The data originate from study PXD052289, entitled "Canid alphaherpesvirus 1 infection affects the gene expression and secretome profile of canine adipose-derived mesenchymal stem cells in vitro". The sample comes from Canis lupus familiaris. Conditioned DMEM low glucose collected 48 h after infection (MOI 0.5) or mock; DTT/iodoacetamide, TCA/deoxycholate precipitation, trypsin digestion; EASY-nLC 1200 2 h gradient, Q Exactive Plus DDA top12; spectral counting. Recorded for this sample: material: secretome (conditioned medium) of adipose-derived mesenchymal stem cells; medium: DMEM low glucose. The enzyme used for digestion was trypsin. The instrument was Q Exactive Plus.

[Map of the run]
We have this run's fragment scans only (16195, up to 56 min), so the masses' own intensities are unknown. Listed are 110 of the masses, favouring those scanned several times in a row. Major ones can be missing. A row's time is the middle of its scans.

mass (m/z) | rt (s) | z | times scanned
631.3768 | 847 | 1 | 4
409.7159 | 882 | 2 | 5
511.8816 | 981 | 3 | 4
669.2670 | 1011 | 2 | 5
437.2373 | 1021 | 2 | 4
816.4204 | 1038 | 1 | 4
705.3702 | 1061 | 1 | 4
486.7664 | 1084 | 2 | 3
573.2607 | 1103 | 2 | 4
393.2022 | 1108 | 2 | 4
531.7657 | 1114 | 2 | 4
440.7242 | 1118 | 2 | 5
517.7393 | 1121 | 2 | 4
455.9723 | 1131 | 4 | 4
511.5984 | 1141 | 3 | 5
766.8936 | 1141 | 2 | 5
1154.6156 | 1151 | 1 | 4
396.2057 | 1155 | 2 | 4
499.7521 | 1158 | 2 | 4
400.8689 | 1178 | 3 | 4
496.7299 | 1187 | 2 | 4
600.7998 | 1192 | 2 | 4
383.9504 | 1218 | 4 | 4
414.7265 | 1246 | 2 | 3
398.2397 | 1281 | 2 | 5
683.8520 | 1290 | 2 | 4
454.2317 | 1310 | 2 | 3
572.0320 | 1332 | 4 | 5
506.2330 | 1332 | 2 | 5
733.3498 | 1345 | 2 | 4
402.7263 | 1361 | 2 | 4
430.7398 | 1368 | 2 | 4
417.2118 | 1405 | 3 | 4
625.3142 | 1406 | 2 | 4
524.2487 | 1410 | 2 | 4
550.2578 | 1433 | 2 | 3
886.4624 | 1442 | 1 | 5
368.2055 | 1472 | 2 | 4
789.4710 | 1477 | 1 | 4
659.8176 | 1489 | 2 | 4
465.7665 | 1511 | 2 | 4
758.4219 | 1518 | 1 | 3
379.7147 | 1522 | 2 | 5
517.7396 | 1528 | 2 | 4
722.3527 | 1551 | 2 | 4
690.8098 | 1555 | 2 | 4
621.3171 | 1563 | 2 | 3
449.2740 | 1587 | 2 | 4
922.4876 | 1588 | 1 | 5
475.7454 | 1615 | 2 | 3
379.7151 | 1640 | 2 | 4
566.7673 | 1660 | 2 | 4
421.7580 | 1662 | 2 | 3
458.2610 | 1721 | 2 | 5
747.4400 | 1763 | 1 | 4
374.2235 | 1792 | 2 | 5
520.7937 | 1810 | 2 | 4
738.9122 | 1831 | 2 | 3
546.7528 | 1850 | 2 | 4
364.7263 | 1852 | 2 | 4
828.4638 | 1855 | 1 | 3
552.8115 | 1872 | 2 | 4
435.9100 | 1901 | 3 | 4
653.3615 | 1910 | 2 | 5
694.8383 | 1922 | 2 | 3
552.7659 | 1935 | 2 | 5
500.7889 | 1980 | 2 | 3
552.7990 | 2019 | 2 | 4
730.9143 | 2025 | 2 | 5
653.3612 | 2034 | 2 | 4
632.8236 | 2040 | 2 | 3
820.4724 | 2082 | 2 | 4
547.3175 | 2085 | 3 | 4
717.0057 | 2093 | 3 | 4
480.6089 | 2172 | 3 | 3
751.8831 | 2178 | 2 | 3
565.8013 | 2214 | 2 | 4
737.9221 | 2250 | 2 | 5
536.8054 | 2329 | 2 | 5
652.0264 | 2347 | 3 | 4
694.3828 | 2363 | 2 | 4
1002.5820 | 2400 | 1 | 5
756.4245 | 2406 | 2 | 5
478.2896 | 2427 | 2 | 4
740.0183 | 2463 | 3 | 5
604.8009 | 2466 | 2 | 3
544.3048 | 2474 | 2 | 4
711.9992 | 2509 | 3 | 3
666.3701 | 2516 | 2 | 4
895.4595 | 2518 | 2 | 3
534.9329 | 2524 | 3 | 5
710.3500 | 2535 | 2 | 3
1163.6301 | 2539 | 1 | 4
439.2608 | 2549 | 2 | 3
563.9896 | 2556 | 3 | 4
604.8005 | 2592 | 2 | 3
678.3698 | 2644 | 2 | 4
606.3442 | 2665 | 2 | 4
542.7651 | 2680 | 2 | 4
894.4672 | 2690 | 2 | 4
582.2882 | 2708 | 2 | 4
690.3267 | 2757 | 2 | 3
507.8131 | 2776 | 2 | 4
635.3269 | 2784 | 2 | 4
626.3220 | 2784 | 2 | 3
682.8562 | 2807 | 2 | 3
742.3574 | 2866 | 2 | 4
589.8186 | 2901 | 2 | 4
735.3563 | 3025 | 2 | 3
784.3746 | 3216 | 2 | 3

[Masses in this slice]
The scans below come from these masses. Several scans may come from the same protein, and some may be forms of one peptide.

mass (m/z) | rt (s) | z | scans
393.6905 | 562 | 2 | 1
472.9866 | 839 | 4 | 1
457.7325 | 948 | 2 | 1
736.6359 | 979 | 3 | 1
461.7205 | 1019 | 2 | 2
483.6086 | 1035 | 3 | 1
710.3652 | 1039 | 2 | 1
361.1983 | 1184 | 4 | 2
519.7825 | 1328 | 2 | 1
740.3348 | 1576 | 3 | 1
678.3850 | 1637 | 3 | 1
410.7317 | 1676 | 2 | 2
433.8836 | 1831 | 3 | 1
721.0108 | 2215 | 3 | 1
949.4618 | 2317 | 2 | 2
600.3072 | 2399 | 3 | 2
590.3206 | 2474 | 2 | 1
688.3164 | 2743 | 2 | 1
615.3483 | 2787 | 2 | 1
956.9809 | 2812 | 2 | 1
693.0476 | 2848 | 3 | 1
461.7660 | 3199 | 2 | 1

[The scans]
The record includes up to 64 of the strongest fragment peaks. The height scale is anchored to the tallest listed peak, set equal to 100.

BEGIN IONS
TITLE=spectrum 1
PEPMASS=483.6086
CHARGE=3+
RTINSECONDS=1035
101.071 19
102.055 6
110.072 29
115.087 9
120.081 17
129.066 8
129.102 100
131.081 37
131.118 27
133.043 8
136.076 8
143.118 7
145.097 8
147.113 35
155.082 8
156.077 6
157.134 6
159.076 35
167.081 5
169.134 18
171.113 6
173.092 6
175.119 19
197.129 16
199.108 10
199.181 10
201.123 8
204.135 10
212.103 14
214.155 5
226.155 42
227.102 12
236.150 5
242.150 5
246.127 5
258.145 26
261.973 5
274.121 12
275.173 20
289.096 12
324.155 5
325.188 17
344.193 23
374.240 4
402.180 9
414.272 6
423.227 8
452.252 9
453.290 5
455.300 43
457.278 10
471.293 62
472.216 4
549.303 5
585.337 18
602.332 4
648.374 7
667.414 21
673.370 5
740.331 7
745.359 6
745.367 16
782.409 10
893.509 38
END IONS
ID: ASATPKPEPVPVQK (confidence 0.99)
Peaks accounted for:
147.113  y(1)
275.173  y(2)
374.240  y(3)
471.293  y(4)
236.150  y(4) 2+
667.414  y(6)
893.509  y(8)
159.076  b(2)
782.409  b(8)
129.102  y(1)-H2O
258.145  y(2)-NH3
212.103  b(3)-H2O
131.081  a(2)
324.155  int(PEP)
325.188  int(PVQ)
423.227  int(PEPV)
452.252  int(PKPE)
549.303  int(PKPEP)
648.374  int(PKPEPV)
101.071  imm Q
102.055  imm E

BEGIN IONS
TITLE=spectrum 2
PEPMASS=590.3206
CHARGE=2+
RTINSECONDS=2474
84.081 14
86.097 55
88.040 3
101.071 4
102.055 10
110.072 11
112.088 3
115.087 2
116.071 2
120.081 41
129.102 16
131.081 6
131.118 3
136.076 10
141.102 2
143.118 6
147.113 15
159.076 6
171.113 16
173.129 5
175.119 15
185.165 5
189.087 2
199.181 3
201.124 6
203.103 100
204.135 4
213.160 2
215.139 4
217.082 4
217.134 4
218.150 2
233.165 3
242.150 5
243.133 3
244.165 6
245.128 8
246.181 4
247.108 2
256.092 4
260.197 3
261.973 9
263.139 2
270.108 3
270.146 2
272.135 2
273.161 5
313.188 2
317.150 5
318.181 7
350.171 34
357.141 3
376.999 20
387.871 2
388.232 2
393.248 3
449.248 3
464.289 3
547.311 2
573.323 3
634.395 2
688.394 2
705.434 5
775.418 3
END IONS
ID: GTDTVAGIAFVK isolated at M+1 (confidence 0.75)
Peaks accounted for:
147.113  y(1)
246.181  y(2)
393.248  y(3)
464.289  y(4)
634.395  y(6)
705.434  y(7)
159.076  b(2)
129.102  y(1)-H2O
688.394  y(7)-NH3
256.092  b(3)-H2O
357.141  b(4)-H2O
131.081  a(2)
242.150  int(AGI)
313.188  int(AGIA)
318.181  int(AFV)
84.081  imm K-NH3
86.097  imm L/I
88.040  imm D
120.081  imm F

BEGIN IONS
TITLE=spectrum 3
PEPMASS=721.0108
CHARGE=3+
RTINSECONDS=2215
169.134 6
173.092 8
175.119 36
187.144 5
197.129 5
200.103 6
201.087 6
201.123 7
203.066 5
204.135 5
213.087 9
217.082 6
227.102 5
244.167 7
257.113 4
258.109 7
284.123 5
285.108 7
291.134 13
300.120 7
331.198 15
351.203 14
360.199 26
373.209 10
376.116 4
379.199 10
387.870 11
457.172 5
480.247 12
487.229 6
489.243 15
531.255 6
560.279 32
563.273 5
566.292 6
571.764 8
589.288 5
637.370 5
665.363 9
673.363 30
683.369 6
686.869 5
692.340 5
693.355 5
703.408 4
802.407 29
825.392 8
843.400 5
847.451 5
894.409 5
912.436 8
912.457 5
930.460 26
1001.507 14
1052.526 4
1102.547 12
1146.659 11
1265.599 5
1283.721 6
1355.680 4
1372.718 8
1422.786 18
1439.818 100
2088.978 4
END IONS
ID: QPAVTSVC[+57.0215]SETAQELAEGQR (confidence 0.99)
Peaks accounted for:
175.119  y(1)
360.199  y(3)
489.243  y(4)
560.279  y(5)
673.363  y(6)
802.407  y(7)
930.460  y(8)
1001.507  y(9)
1102.547  y(10)
683.369  b(7)
843.400  b(8)
912.457  y(8)-H2O
379.199  b(4)-NH3
480.247  b(5)-NH3
566.292  b(6)-H2O
665.363  b(7)-H2O
825.392  b(8)-H2O
912.436  b(9)-H2O
173.092  int(TA)
200.103  int(AQ)
201.087  int(AE)
201.123  int(VT)
217.082  int(SE)
258.109  int(QE)

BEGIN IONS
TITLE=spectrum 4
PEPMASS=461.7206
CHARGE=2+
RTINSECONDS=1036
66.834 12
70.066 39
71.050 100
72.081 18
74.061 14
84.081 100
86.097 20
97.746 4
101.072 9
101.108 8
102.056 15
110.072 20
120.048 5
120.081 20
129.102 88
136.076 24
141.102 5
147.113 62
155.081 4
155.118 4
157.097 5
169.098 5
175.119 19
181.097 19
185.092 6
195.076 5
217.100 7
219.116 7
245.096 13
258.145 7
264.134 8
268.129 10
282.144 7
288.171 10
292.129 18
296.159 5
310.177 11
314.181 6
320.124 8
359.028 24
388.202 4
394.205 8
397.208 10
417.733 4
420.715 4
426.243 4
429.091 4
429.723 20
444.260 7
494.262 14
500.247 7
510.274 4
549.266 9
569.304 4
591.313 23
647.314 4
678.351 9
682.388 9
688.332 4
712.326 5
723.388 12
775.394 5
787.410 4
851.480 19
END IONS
ID: M[+15.9949]PSPPSYK (confidence 0.99)
Peaks accounted for:
147.113  y(1)
310.177  y(2)
397.208  y(3)
494.262  y(4)
591.313  y(5)
296.159  y(5) 2+
678.351  y(6)
775.394  y(7)
388.202  y(7) 2+
245.096  b(2)
129.102  y(1)-H2O
181.097  b(2)-CH4SO
268.129  b(3)-CH4SO
549.266  b(6)-CH4SO
712.326  b(7)-CH4SO
120.048  a(1)
217.100  a(2)
429.723  p-CH4SO 2+
264.134  int(PSP-H2O)
282.144  int(PSP)
70.066  imm P
84.081  imm K-NH3
101.108  imm K
136.076  imm Y

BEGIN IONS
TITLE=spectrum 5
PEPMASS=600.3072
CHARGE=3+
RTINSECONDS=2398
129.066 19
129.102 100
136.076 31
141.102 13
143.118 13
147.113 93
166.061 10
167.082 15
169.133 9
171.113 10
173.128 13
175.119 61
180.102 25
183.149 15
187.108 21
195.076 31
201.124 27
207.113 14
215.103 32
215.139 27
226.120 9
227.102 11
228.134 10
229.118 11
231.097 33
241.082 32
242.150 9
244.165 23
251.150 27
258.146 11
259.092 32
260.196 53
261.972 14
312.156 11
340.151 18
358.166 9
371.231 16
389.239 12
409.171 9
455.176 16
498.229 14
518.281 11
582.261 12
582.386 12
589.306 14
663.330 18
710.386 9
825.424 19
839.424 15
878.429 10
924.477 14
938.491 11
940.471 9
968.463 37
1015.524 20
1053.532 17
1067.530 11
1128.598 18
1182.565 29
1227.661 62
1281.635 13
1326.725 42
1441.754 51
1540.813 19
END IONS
ID: EEVDVPREDLVEEIK (confidence 0.99)
Peaks accounted for:
147.113  y(1)
260.196  y(2)
389.239  y(3)
518.281  y(4)
1227.661  y(10)
1326.725  y(11)
1441.754  y(12)
1540.813  y(13)
259.092  b(2)
1182.565  b(10)
1281.635  b(11)
129.102  y(1)-H2O
371.231  y(3)-H2O
241.082  b(2)-H2O
340.151  b(3)-H2O
455.176  b(4)-H2O
231.097  a(2)
312.156  int(DVP)
498.229  int(PRED)
710.386  int(PREDLV)

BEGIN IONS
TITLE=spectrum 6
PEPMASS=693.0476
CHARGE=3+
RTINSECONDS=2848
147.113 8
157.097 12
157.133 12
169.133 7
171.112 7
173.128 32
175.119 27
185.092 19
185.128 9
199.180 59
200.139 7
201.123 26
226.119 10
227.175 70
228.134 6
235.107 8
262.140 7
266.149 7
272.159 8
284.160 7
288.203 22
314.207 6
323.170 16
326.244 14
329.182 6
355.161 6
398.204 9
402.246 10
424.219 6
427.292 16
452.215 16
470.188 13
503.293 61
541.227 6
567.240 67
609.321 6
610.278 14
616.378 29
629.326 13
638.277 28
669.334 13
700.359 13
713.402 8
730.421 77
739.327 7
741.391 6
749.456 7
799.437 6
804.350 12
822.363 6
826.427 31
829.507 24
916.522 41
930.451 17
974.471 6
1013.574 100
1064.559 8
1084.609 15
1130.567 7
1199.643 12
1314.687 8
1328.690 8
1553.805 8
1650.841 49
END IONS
ID: ILVTPPQEDAPSVNITNIR (confidence 0.99)
Peaks accounted for:
175.119  y(1)
288.203  y(2)
402.246  y(3)
503.293  y(4)
616.378  y(5)
730.421  y(6)
916.522  y(8)
1013.574  y(9)
1084.609  y(10)
1199.643  y(11)
1328.690  y(12)
1553.805  y(14)
1650.841  y(15)
227.175  b(2)
326.244  b(3)
427.292  b(4)
749.456  b(7)
1064.559  b(10)
199.180  a(2)
157.097  int(PS-CO)
173.128  int(VT-CO)
185.092  int(PS)
200.139  int(NI-CO)
201.123  int(VT)
226.119  int(PQ)
228.134  int(NI)
266.149  int(PSV-H2O)
284.160  int(PSV)
314.207  int(LVT)
323.170  int(PPQ)
329.182  int(NIT)
355.161  int(PQE)
398.204  int(PSVN)
424.219  int(TPPQ)
452.215  int(PPQE)
470.188  int(PQED)
541.227  int(PQEDA)
567.240  int(PPQED)
638.277  int(PPQEDA)

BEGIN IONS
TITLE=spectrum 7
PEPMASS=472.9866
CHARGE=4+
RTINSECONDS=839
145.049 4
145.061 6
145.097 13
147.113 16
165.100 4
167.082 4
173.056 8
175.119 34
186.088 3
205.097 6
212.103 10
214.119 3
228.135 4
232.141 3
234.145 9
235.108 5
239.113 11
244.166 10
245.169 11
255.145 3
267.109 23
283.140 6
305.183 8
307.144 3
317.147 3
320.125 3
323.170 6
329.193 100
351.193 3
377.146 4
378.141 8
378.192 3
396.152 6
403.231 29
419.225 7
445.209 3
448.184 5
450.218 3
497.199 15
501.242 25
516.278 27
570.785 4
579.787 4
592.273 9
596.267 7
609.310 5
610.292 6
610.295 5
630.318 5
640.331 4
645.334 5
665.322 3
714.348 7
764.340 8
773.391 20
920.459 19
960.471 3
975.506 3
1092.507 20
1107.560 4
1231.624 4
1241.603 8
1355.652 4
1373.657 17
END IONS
ID: HEETLGHRPTTNPNASK (confidence 0.99)
Peaks accounted for:
147.113  y(1)
234.145  y(2)
305.183  y(3)
419.225  y(4)
516.278  y(5)
630.318  y(6)
640.331  y(12) 2+
267.109  b(2)
396.152  b(3)
497.199  b(4)
960.471  b(8)
579.787  b(10) 2+
1373.657  b(12)
714.348  y(7)-NH3
378.141  b(3)-H2O
592.273  b(5)-H2O
570.785  b(10)-H2O 2+
1241.603  b(11)-H2O
1355.652  b(12)-H2O
239.113  a(2)
283.140  int(PNA)
317.147  int(TTN)

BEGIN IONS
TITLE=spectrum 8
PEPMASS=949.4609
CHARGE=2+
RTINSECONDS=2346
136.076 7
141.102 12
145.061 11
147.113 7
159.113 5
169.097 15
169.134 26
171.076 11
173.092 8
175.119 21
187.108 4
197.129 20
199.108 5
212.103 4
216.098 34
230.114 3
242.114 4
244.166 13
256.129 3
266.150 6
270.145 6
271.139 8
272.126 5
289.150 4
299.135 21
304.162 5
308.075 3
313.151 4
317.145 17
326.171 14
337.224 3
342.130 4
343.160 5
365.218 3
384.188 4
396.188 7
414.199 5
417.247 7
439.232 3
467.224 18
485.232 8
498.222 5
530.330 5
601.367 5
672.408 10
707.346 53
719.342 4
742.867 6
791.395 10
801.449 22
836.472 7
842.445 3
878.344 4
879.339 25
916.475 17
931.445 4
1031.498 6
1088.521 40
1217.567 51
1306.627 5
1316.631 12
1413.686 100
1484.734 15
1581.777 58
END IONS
ID: SGATPAPVEGDDEAALLER (confidence 0.99)
Peaks accounted for:
175.119  y(1)
304.162  y(2)
417.247  y(3)
530.330  y(4)
601.367  y(5)
672.408  y(6)
801.449  y(7)
916.475  y(8)
1031.498  y(9)
1088.521  y(10)
1217.567  y(11)
1316.631  y(12)
1413.686  y(13)
707.346  y(13) 2+
1484.734  y(14)
742.867  y(14) 2+
1581.777  y(15)
791.395  y(15) 2+
145.061  b(2)
216.098  b(3)
317.145  b(4)
414.199  b(5)
485.232  b(6)
299.135  b(4)-H2O
396.188  b(5)-H2O
467.224  b(6)-H2O
289.150  a(4)
141.102  int(PA-CO)
169.097  int(PA)
169.134  int(PV-CO)
173.092  int(AT)
197.129  int(PV)
199.108  int(TP)
212.103  int(GAT-H2O)
230.114  int(GAT)
266.150  int(PAP)
270.145  int(ATP)
272.126  int(EAA)
326.171  int(PVE)
365.218  int(PAPV)
498.222  int(PVEGD)

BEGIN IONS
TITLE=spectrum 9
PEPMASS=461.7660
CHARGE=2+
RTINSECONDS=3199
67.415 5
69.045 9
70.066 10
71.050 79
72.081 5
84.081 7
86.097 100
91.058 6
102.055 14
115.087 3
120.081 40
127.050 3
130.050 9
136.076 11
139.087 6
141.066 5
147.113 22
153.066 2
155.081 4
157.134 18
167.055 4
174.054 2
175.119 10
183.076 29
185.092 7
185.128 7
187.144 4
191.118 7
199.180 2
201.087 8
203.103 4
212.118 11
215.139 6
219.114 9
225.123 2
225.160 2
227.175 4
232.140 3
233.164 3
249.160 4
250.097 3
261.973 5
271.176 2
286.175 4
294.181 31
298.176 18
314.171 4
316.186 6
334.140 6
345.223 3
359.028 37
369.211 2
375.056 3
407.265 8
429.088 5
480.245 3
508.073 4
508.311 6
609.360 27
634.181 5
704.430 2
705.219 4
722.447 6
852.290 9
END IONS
ID: [+42.0106]-SALTTLFK (confidence 0.99)
Peaks accounted for:
147.113  y(1)
294.181  y(2)
407.265  y(3)
508.311  y(4)
609.360  y(5)
722.447  y(6)
130.050  b(1)
201.087  b(2)
314.171  b(3)
704.430  y(6)-H2O
183.076  b(2)-H2O
102.055  a(1)
286.175  a(3)
157.134  int(AL-CO)
185.092  int(TT-H2O)
185.128  int(AL)
187.144  int(LT-CO)
203.103  int(TT)
215.139  int(LT)
298.176  int(LTT-H2O)
316.186  int(LTT)
84.081  imm K-NH3
86.097  imm L/I
120.081  imm F

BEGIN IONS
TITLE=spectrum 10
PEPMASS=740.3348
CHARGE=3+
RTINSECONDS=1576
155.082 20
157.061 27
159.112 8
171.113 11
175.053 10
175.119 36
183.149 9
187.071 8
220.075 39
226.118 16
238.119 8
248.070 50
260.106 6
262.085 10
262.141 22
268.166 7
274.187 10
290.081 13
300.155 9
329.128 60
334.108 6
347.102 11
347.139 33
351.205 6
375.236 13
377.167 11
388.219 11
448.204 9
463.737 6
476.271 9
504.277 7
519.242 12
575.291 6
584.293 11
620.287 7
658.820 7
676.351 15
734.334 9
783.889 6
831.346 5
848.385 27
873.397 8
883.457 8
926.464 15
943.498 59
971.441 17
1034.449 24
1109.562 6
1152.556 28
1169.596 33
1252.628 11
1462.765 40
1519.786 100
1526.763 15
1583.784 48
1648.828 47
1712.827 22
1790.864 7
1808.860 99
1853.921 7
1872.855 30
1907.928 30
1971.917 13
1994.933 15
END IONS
ID: C[+57.0215]SVC[+57.0215]EGPIM[+15.9949]PEPGREETVR (confidence 0.99)
Peaks accounted for:
175.119  y(1)
274.187  y(2)
375.236  y(3)
504.277  y(4)
943.498  y(8)
1169.596  y(10)
658.820  y(11) 2+
1526.763  y(13)
1583.784  y(14)
1712.827  y(15)
1872.855  y(16)
1971.917  y(17)
248.070  b(2)
347.139  b(3)
926.464  y(8)-NH3
463.737  y(8)-NH3 2+
1152.556  y(10)-NH3
1252.628  y(11)-CH4SO
1462.765  y(13)-CH4SO
1519.786  y(14)-CH4SO
783.889  y(14)-NH3 2+
1648.828  y(15)-CH4SO
1808.860  y(16)-CH4SO
1907.928  y(17)-CH4SO
329.128  b(3)-H2O
220.075  a(2)
734.334  p-H2O 3+
155.082  int(GP)
187.071  int(EG)
260.106  int(VC[+57.0215])
262.085  int(C[+57.0215]E-CO)
268.166  int(GPI)
290.081  int(C[+57.0215]E)
347.102  int(C[+57.0215]EG)

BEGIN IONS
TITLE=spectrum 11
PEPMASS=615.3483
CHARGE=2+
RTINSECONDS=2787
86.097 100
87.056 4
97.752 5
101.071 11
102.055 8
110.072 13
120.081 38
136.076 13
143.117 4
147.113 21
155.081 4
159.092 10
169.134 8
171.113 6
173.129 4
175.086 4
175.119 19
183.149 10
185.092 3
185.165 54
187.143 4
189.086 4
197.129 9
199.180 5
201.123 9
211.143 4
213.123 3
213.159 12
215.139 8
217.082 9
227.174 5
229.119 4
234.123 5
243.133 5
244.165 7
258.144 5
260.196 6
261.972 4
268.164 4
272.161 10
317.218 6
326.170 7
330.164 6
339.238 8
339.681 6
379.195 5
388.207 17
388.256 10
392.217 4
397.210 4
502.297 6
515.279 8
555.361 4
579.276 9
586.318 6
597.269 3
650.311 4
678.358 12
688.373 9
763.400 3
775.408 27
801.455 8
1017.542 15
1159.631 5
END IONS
ID: LVSELWNAGIK (confidence 0.99)
Peaks accounted for:
147.113  y(1)
260.196  y(2)
317.218  y(3)
388.256  y(4)
502.297  y(5)
688.373  y(6)
801.455  y(7)
1017.542  y(9)
213.159  b(2)
185.165  a(2)
330.164  int(SEL)
86.097  imm L/I
87.056  imm N
102.055  imm E
159.092  imm W

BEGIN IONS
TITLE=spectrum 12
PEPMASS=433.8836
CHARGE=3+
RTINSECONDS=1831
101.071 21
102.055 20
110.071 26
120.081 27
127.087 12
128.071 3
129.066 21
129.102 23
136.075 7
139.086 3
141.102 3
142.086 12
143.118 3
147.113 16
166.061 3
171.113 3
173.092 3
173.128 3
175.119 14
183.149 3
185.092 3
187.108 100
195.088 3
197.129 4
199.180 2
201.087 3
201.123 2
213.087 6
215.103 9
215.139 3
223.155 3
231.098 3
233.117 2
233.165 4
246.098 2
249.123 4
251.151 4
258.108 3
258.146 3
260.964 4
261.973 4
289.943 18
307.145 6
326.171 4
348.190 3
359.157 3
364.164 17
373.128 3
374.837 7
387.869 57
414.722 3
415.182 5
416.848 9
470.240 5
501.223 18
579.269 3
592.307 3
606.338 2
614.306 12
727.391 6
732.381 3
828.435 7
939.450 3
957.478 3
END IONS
ID: DVGAETLLHGC[+57.0215]K (confidence 0.99)
Peaks accounted for:
147.113  y(1)
307.145  y(2)
364.164  y(3)
501.223  y(4)
614.306  y(5)
727.391  y(6)
828.435  y(7)
414.722  y(7) 2+
957.478  y(8)
215.103  b(2)
129.102  y(1)-H2O
470.240  y(8)-H2O 2+
187.108  a(2)
258.108  int(GAE)
359.157  int(GAET)
102.055  imm E
110.071  imm H

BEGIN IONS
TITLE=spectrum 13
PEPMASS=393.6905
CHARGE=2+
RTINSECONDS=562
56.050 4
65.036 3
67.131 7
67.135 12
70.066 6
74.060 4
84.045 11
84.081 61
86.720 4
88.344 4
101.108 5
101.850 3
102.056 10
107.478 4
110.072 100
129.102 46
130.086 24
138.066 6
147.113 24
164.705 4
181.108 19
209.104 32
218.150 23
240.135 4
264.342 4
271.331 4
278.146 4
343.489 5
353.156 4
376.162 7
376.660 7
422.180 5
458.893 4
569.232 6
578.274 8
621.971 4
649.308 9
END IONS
ID: HAGSSEAK (confidence 0.99)
Peaks accounted for:
147.113  y(1)
218.150  y(2)
578.274  y(6)
649.308  y(7)
209.104  b(2)
353.156  b(4)
569.232  b(6)
129.102  y(1)-H2O
130.086  y(1)-NH3
422.180  b(5)-H2O
181.108  a(2)
84.045  imm E-H2O
84.081  imm K-NH3
101.108  imm K
102.056  imm E
110.072  imm H

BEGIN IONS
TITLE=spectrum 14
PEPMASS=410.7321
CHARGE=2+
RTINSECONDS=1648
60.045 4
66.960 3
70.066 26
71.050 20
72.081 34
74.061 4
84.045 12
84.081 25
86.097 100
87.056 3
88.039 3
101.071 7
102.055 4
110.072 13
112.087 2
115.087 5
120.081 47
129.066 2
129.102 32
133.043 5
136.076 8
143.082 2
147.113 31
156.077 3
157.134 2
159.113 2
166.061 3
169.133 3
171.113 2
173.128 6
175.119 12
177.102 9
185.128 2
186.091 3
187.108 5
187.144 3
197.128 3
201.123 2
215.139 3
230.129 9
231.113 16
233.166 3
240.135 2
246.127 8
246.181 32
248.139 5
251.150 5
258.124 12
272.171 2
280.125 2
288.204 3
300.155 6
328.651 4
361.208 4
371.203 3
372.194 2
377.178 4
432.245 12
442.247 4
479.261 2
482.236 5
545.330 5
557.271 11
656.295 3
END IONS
ID: QFIADVK (confidence 0.99)
Peaks accounted for:
147.113  y(1)
246.181  y(2)
361.208  y(3)
432.245  y(4)
545.330  y(5)
129.102  y(1)-H2O
258.124  b(2)-H2O
372.194  b(3)-NH3
442.247  b(4)-H2O
557.271  b(5)-H2O
101.071  a(1)
248.139  a(2)
157.134  int(IA-CO)
185.128  int(IA)
300.155  int(IAD)
72.081  imm V
84.045  imm Q-NH3
84.081  imm K-NH3
86.097  imm L/I
88.039  imm D
120.081  imm F

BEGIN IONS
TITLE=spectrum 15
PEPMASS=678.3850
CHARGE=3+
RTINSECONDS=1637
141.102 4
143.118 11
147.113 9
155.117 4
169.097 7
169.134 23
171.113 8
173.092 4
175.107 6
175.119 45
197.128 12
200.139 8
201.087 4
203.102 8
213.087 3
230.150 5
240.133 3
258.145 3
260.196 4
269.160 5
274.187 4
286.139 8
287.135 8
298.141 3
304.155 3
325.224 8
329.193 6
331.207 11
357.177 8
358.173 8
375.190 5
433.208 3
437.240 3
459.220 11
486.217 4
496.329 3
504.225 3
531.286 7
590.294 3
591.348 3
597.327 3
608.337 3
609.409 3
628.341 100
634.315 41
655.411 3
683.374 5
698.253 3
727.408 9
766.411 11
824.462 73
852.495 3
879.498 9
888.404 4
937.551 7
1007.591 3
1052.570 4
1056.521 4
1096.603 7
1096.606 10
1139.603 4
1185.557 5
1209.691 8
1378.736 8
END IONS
ID: TTKPVKPAASDLPVPAEGVR (confidence 0.99)
Peaks accounted for:
175.119  y(1)
274.187  y(2)
331.207  y(3)
531.286  y(5)
628.341  y(6)
727.408  y(7)
824.462  y(8)
937.551  y(9)
1052.570  y(10)
1139.603  y(11)
1378.736  y(14)
203.102  b(2)
655.411  b(6)
1096.603  b(11)
1209.691  b(12)
175.107  a(2)
141.102  int(PA-CO)
169.097  int(PA)
169.134  int(PV-CO)
173.092  int(AE-CO)
197.128  int(PV)
201.087  int(AE)
230.150  int(TK)
240.133  int(PAA)
286.139  int(EGV)
298.141  int(PAE)
325.224  int(KPV)
357.177  int(AEGV)

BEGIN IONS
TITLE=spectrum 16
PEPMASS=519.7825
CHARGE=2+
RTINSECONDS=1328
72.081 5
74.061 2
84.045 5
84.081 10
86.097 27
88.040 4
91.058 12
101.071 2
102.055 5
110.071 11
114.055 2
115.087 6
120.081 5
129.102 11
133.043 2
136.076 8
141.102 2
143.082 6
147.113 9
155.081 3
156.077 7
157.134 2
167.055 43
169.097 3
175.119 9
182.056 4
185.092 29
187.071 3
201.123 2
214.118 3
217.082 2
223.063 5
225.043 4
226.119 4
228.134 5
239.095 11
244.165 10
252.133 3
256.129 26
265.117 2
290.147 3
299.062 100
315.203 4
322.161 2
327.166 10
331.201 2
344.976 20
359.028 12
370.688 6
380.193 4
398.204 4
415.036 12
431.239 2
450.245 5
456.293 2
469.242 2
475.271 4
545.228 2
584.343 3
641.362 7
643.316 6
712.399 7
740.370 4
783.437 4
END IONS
ID: [+42.0106]-AAAAAGPATAPK (confidence 0.99)
Peaks accounted for:
147.113  y(1)
244.165  y(2)
315.203  y(3)
584.343  y(6)
641.362  y(7)
712.399  y(8)
783.437  y(9)
114.055  b(1)
185.092  b(2)
256.129  b(3)
327.166  b(4)
398.204  b(5)
129.102  y(1)-H2O
380.193  b(5)-H2O
228.134  a(3)
214.118  int(AAA)
226.119  int(AGP)
74.061  imm T
84.081  imm K-NH3

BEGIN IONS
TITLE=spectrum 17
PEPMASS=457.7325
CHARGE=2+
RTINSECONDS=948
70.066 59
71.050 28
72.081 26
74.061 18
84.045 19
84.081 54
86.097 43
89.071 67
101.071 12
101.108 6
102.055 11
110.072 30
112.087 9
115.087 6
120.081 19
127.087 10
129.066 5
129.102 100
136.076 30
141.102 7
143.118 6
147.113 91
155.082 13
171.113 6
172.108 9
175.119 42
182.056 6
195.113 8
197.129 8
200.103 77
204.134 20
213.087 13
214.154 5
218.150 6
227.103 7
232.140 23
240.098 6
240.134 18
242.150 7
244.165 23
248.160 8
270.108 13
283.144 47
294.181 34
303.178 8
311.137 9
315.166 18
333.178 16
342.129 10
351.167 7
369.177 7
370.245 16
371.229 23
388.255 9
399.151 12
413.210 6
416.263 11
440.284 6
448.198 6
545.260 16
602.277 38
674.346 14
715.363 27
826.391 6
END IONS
ID: AQLGPDEGK (confidence 0.99)
Peaks accounted for:
147.113  y(1)
204.134  y(2)
333.178  y(3)
545.260  y(5)
602.277  y(6)
715.363  y(7)
200.103  b(2)
129.102  y(1)-H2O
315.166  y(3)-H2O
826.391  y(8)-NH3
413.210  y(8)-H2O 2+
172.108  a(2)
270.108  int(GPD)
342.129  int(PDE)
399.151  int(GPDE)
70.066  imm P
84.045  imm E-H2O
84.081  imm K-NH3
86.097  imm L/I
101.071  imm Q
101.108  imm K
102.055  imm E

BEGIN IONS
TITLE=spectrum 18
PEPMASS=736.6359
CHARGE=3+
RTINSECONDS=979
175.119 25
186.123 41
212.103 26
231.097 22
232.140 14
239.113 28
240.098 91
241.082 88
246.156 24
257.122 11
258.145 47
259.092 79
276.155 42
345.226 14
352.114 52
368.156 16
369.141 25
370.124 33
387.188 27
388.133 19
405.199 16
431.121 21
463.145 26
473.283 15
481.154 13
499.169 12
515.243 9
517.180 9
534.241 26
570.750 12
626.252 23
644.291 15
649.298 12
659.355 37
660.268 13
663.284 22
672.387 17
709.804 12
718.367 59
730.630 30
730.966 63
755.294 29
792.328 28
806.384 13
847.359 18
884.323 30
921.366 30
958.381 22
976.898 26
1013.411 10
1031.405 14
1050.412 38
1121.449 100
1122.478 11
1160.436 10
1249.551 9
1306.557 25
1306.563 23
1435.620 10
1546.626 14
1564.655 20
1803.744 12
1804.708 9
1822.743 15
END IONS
ID: QQEEEEEGKAEEEEEEEK (confidence 0.99)
Peaks accounted for:
276.155  y(2)
405.199  y(3)
534.241  y(4)
663.284  y(5)
792.328  y(6)
921.366  y(7)
1050.412  y(8)
1121.449  y(9)
1249.551  y(10)
1306.563  y(11)
1435.620  y(12)
1564.655  y(13)
847.359  y(14) 2+
1822.743  y(15)
257.122  b(2)
1031.405  b(17) 2+
258.145  y(2)-H2O
387.188  y(3)-H2O
709.804  y(12)-NH3 2+
1546.626  y(13)-H2O
1804.708  y(15)-H2O
239.113  b(2)-H2O
240.098  b(2)-NH3
368.156  b(3)-H2O
369.141  b(3)-NH3
626.252  b(5)-H2O
755.294  b(6)-H2O
884.323  b(7)-H2O
570.750  b(10)-H2O 2+
730.630  p-H2O 3+
730.966  p-NH3 3+
186.123  int(GK)
231.097  int(EE-CO)
241.082  int(EE-H2O)
259.092  int(EE)
370.124  int(EEE-H2O)
388.133  int(EEE)
517.180  int(EEEE)

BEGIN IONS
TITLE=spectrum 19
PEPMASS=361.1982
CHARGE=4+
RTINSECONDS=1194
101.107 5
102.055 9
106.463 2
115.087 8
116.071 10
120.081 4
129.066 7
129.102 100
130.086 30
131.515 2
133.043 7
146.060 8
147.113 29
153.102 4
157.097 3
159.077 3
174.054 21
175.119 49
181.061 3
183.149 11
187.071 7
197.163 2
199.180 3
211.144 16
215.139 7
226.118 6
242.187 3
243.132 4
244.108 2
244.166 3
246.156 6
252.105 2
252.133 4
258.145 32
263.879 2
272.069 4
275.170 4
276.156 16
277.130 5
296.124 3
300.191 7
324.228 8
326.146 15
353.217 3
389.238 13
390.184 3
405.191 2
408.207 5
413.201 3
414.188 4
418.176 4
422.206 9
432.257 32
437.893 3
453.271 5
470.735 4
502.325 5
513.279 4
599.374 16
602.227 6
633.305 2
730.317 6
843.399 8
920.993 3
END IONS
ID: EKYDGHLPIEIK (confidence 0.99)
Peaks accounted for:
147.113  y(1)
389.238  y(3)
502.325  y(4)
599.374  y(5)
300.191  y(5) 2+
258.145  b(2)
730.317  b(6)
244.108  b(6) 3+
843.399  b(7)
422.206  b(7) 2+
470.735  b(8) 2+
129.102  y(1)-H2O
130.086  y(1)-NH3
242.187  y(2)-H2O
413.201  b(7)-H2O 2+
102.055  a(1)
324.228  int(LPI)
453.271  int(LPIE)
101.107  imm K

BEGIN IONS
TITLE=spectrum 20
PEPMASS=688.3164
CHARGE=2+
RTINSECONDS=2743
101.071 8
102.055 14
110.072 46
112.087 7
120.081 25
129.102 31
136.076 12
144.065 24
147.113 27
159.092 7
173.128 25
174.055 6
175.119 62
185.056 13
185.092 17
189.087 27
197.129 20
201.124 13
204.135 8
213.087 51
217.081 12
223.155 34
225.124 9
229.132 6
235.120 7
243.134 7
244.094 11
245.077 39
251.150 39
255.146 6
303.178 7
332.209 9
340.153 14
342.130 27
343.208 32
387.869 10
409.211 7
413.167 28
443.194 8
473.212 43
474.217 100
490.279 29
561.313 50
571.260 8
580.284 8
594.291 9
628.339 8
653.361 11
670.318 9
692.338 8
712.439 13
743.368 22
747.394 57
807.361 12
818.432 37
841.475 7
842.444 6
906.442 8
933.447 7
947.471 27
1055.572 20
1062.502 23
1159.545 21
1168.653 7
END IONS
ID: DTPDEAWAFPAR (confidence 0.99)
Peaks accounted for:
175.119  y(1)
343.208  y(3)
490.279  y(4)
561.313  y(5)
747.394  y(6)
818.432  y(7)
947.471  y(8)
1062.502  y(9)
1159.545  y(10)
580.284  y(10) 2+
217.081  b(2)
229.132  y(2)-NH3
189.087  a(2)
342.130  int(PDE)
413.167  int(PDEA)
102.055  imm E
112.087  imm R-NH3
120.081  imm F
159.092  imm W

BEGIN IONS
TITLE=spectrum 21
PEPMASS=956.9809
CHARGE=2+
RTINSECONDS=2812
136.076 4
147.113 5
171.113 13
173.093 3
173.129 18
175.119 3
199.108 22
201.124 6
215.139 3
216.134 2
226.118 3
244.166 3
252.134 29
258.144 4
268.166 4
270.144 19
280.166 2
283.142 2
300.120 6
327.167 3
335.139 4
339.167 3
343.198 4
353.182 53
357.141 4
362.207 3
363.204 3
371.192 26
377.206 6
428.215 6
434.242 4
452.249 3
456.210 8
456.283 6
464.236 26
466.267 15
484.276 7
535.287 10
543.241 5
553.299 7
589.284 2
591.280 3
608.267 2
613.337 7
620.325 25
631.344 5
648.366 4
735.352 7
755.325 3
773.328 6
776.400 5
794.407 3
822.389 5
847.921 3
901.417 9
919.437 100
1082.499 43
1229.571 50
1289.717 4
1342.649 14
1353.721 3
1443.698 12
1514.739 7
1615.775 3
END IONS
ID: SIPTATIFYPSDGVSTEK (confidence 0.99)
Peaks accounted for:
147.113  y(1)
377.206  y(3)
464.236  y(4)
620.325  y(6)
735.352  y(7)
822.389  y(8)
919.437  y(9)
1082.499  y(10)
1229.571  y(11)
1342.649  y(12)
1443.698  y(13)
1514.739  y(14)
1615.775  y(15)
201.124  b(2)
258.144  y(2)-H2O
901.417  y(9)-H2O
847.921  y(16)-H2O 2+
280.166  b(3)-H2O
452.249  b(5)-H2O
553.299  b(6)-H2O
173.129  a(2)
171.113  int(PT-CO)
173.093  int(TA)
199.108  int(PT)
215.139  int(TI)
252.134  int(PTA-H2O)
270.144  int(PTA)
300.120  int(PSD)
357.141  int(PSDG)
362.207  int(TIF)
371.192  int(PTAT)
456.210  int(PSDGV)
484.276  int(PTATI)
543.241  int(PSDGVS)
631.344  int(PTATIF)
136.076  imm Y

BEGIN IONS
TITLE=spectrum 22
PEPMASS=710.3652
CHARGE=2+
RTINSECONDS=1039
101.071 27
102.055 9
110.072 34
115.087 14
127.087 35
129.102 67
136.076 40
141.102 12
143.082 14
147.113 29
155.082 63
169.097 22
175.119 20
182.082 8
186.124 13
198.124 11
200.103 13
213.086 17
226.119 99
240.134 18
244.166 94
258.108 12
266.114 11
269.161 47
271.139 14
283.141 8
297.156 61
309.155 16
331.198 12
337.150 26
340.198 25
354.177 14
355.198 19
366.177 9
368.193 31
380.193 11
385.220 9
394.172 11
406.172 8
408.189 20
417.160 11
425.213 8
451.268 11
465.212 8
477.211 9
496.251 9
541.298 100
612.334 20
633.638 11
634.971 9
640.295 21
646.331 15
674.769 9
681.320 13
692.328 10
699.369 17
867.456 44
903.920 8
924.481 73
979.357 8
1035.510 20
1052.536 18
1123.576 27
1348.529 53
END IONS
ID: GPAAAQGPASAPAEPK (confidence 0.99)
Peaks accounted for:
147.113  y(1)
244.166  y(2)
541.298  y(5)
612.334  y(6)
699.369  y(7)
867.456  y(9)
924.481  y(10)
1052.536  y(11)
1123.576  y(12)
155.082  b(2)
226.119  b(3)
297.156  b(4)
368.193  b(5)
496.251  b(6)
129.102  y(1)-H2O
355.198  y(3)-H2O
1035.510  y(11)-NH3
127.087  a(2)
198.124  a(3)
269.161  a(4)
340.198  a(5)
115.087  int(AA-CO)
141.102  int(PA-CO)
143.082  int(AA)
169.097  int(PA)
200.103  int(AQ)
240.134  int(PAA)
271.139  int(AAQ)
283.141  int(QGP)
354.177  int(AQGP)
101.071  imm Q
102.055  imm E

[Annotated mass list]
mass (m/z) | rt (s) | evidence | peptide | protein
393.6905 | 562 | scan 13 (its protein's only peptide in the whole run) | HAGSSEAK | Pyrroline-5-carboxylate reductase (A0A8C0PH16) (rests on one peptide)
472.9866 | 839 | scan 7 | HEETLGHRPTTNPNASK | CSRP1
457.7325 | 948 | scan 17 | AQLGPDEGK | HARS1
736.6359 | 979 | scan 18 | QQEEEEEGKAEEEEEEEK | CALD1
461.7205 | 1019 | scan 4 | M[+15.9949]PSPPSYK | TKT
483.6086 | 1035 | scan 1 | ASATPKPEPVPVQK | PDLIM5
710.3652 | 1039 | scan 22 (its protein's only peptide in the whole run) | GPAAAQGPASAPAEPK | UBQLN2 (rests on one peptide)
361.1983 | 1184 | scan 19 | EKYDGHLPIEIK | Nicotinamide phosphoribosyltransferase (A0A8C0SJE0)
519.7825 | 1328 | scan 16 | [+42.0106]-AAAAAGPATAPK | SUGT1
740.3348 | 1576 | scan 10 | C[+57.0215]SVC[+57.0215]EGPIM[+15.9949]PEPGREETVR | ZYX
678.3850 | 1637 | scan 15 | TTKPVKPAASDLPVPAEGVR | CALD1
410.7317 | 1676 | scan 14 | QFIADVK | SUGT1
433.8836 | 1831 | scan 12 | DVGAETLLHGC[+57.0215]K | CNDP2
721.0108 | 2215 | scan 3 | QPAVTSVC[+57.0215]SETAQELAEGQR | PDLIM5
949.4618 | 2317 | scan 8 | SGATPAPVEGDDEAALLER | CALD1
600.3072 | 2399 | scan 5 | EEVDVPREDLVEEIK | HARS1
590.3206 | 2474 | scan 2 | GTDTVAGIAFVK isolated at M+1 (uncertain) | Nicotinamide phosphoribosyltransferase (A0A8C0SJE0), if the peptide is right
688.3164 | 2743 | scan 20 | DTPDEAWAFPAR | Staphylococcal nuclease domain-containing protein (A0A8C0S0J6)
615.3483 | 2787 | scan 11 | LVSELWNAGIK | HARS1
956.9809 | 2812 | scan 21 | SIPTATIFYPSDGVSTEK | TKT
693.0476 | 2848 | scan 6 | ILVTPPQEDAPSVNITNIR | TKT
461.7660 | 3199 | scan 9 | [+42.0106]-SALTTLFK | CNDP2

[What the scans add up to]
- Scans 1 and 3: 2 peptides of PDZ and LIM domain 5 (PDLIM5, A0A8C0T5B6). These scans cover residues 84-97 and 206-225 of its 635 residues.
- Scans 4, 6 and 21: 3 peptides of transketolase (TKT, A0A8P0P403). These scans cover residues 360-386 and 515-532 of its 715 residues.
- Scans 5, 11 and 17: 3 peptides of Histidine--tRNA ligase, cytoplasmic (HARS1, A0A8C0RDL4). These scans cover residues 43-51, 427-437 and 485-499 of its 509 residues.
- Scans 8, 15 and 18: 3 peptides of Caldesmon 1 (CALD1, A0A8I3RXG5). These scans cover residues 81-99, 186-203 and 656-675 of its 758 residues.
- Scans 9 and 12: 2 peptides of Cytosolic non-specific dipeptidase (CNDP2, A0A8C0LZG9). These scans cover residues 2-9 and 290-301 of its 473 residues.
- Scans 14 and 16: 2 peptides of Protein SGT1 homolog (SUGT1, A0A8I3ND03). These scans cover residues 2-13 and 240-246 of its 337 residues.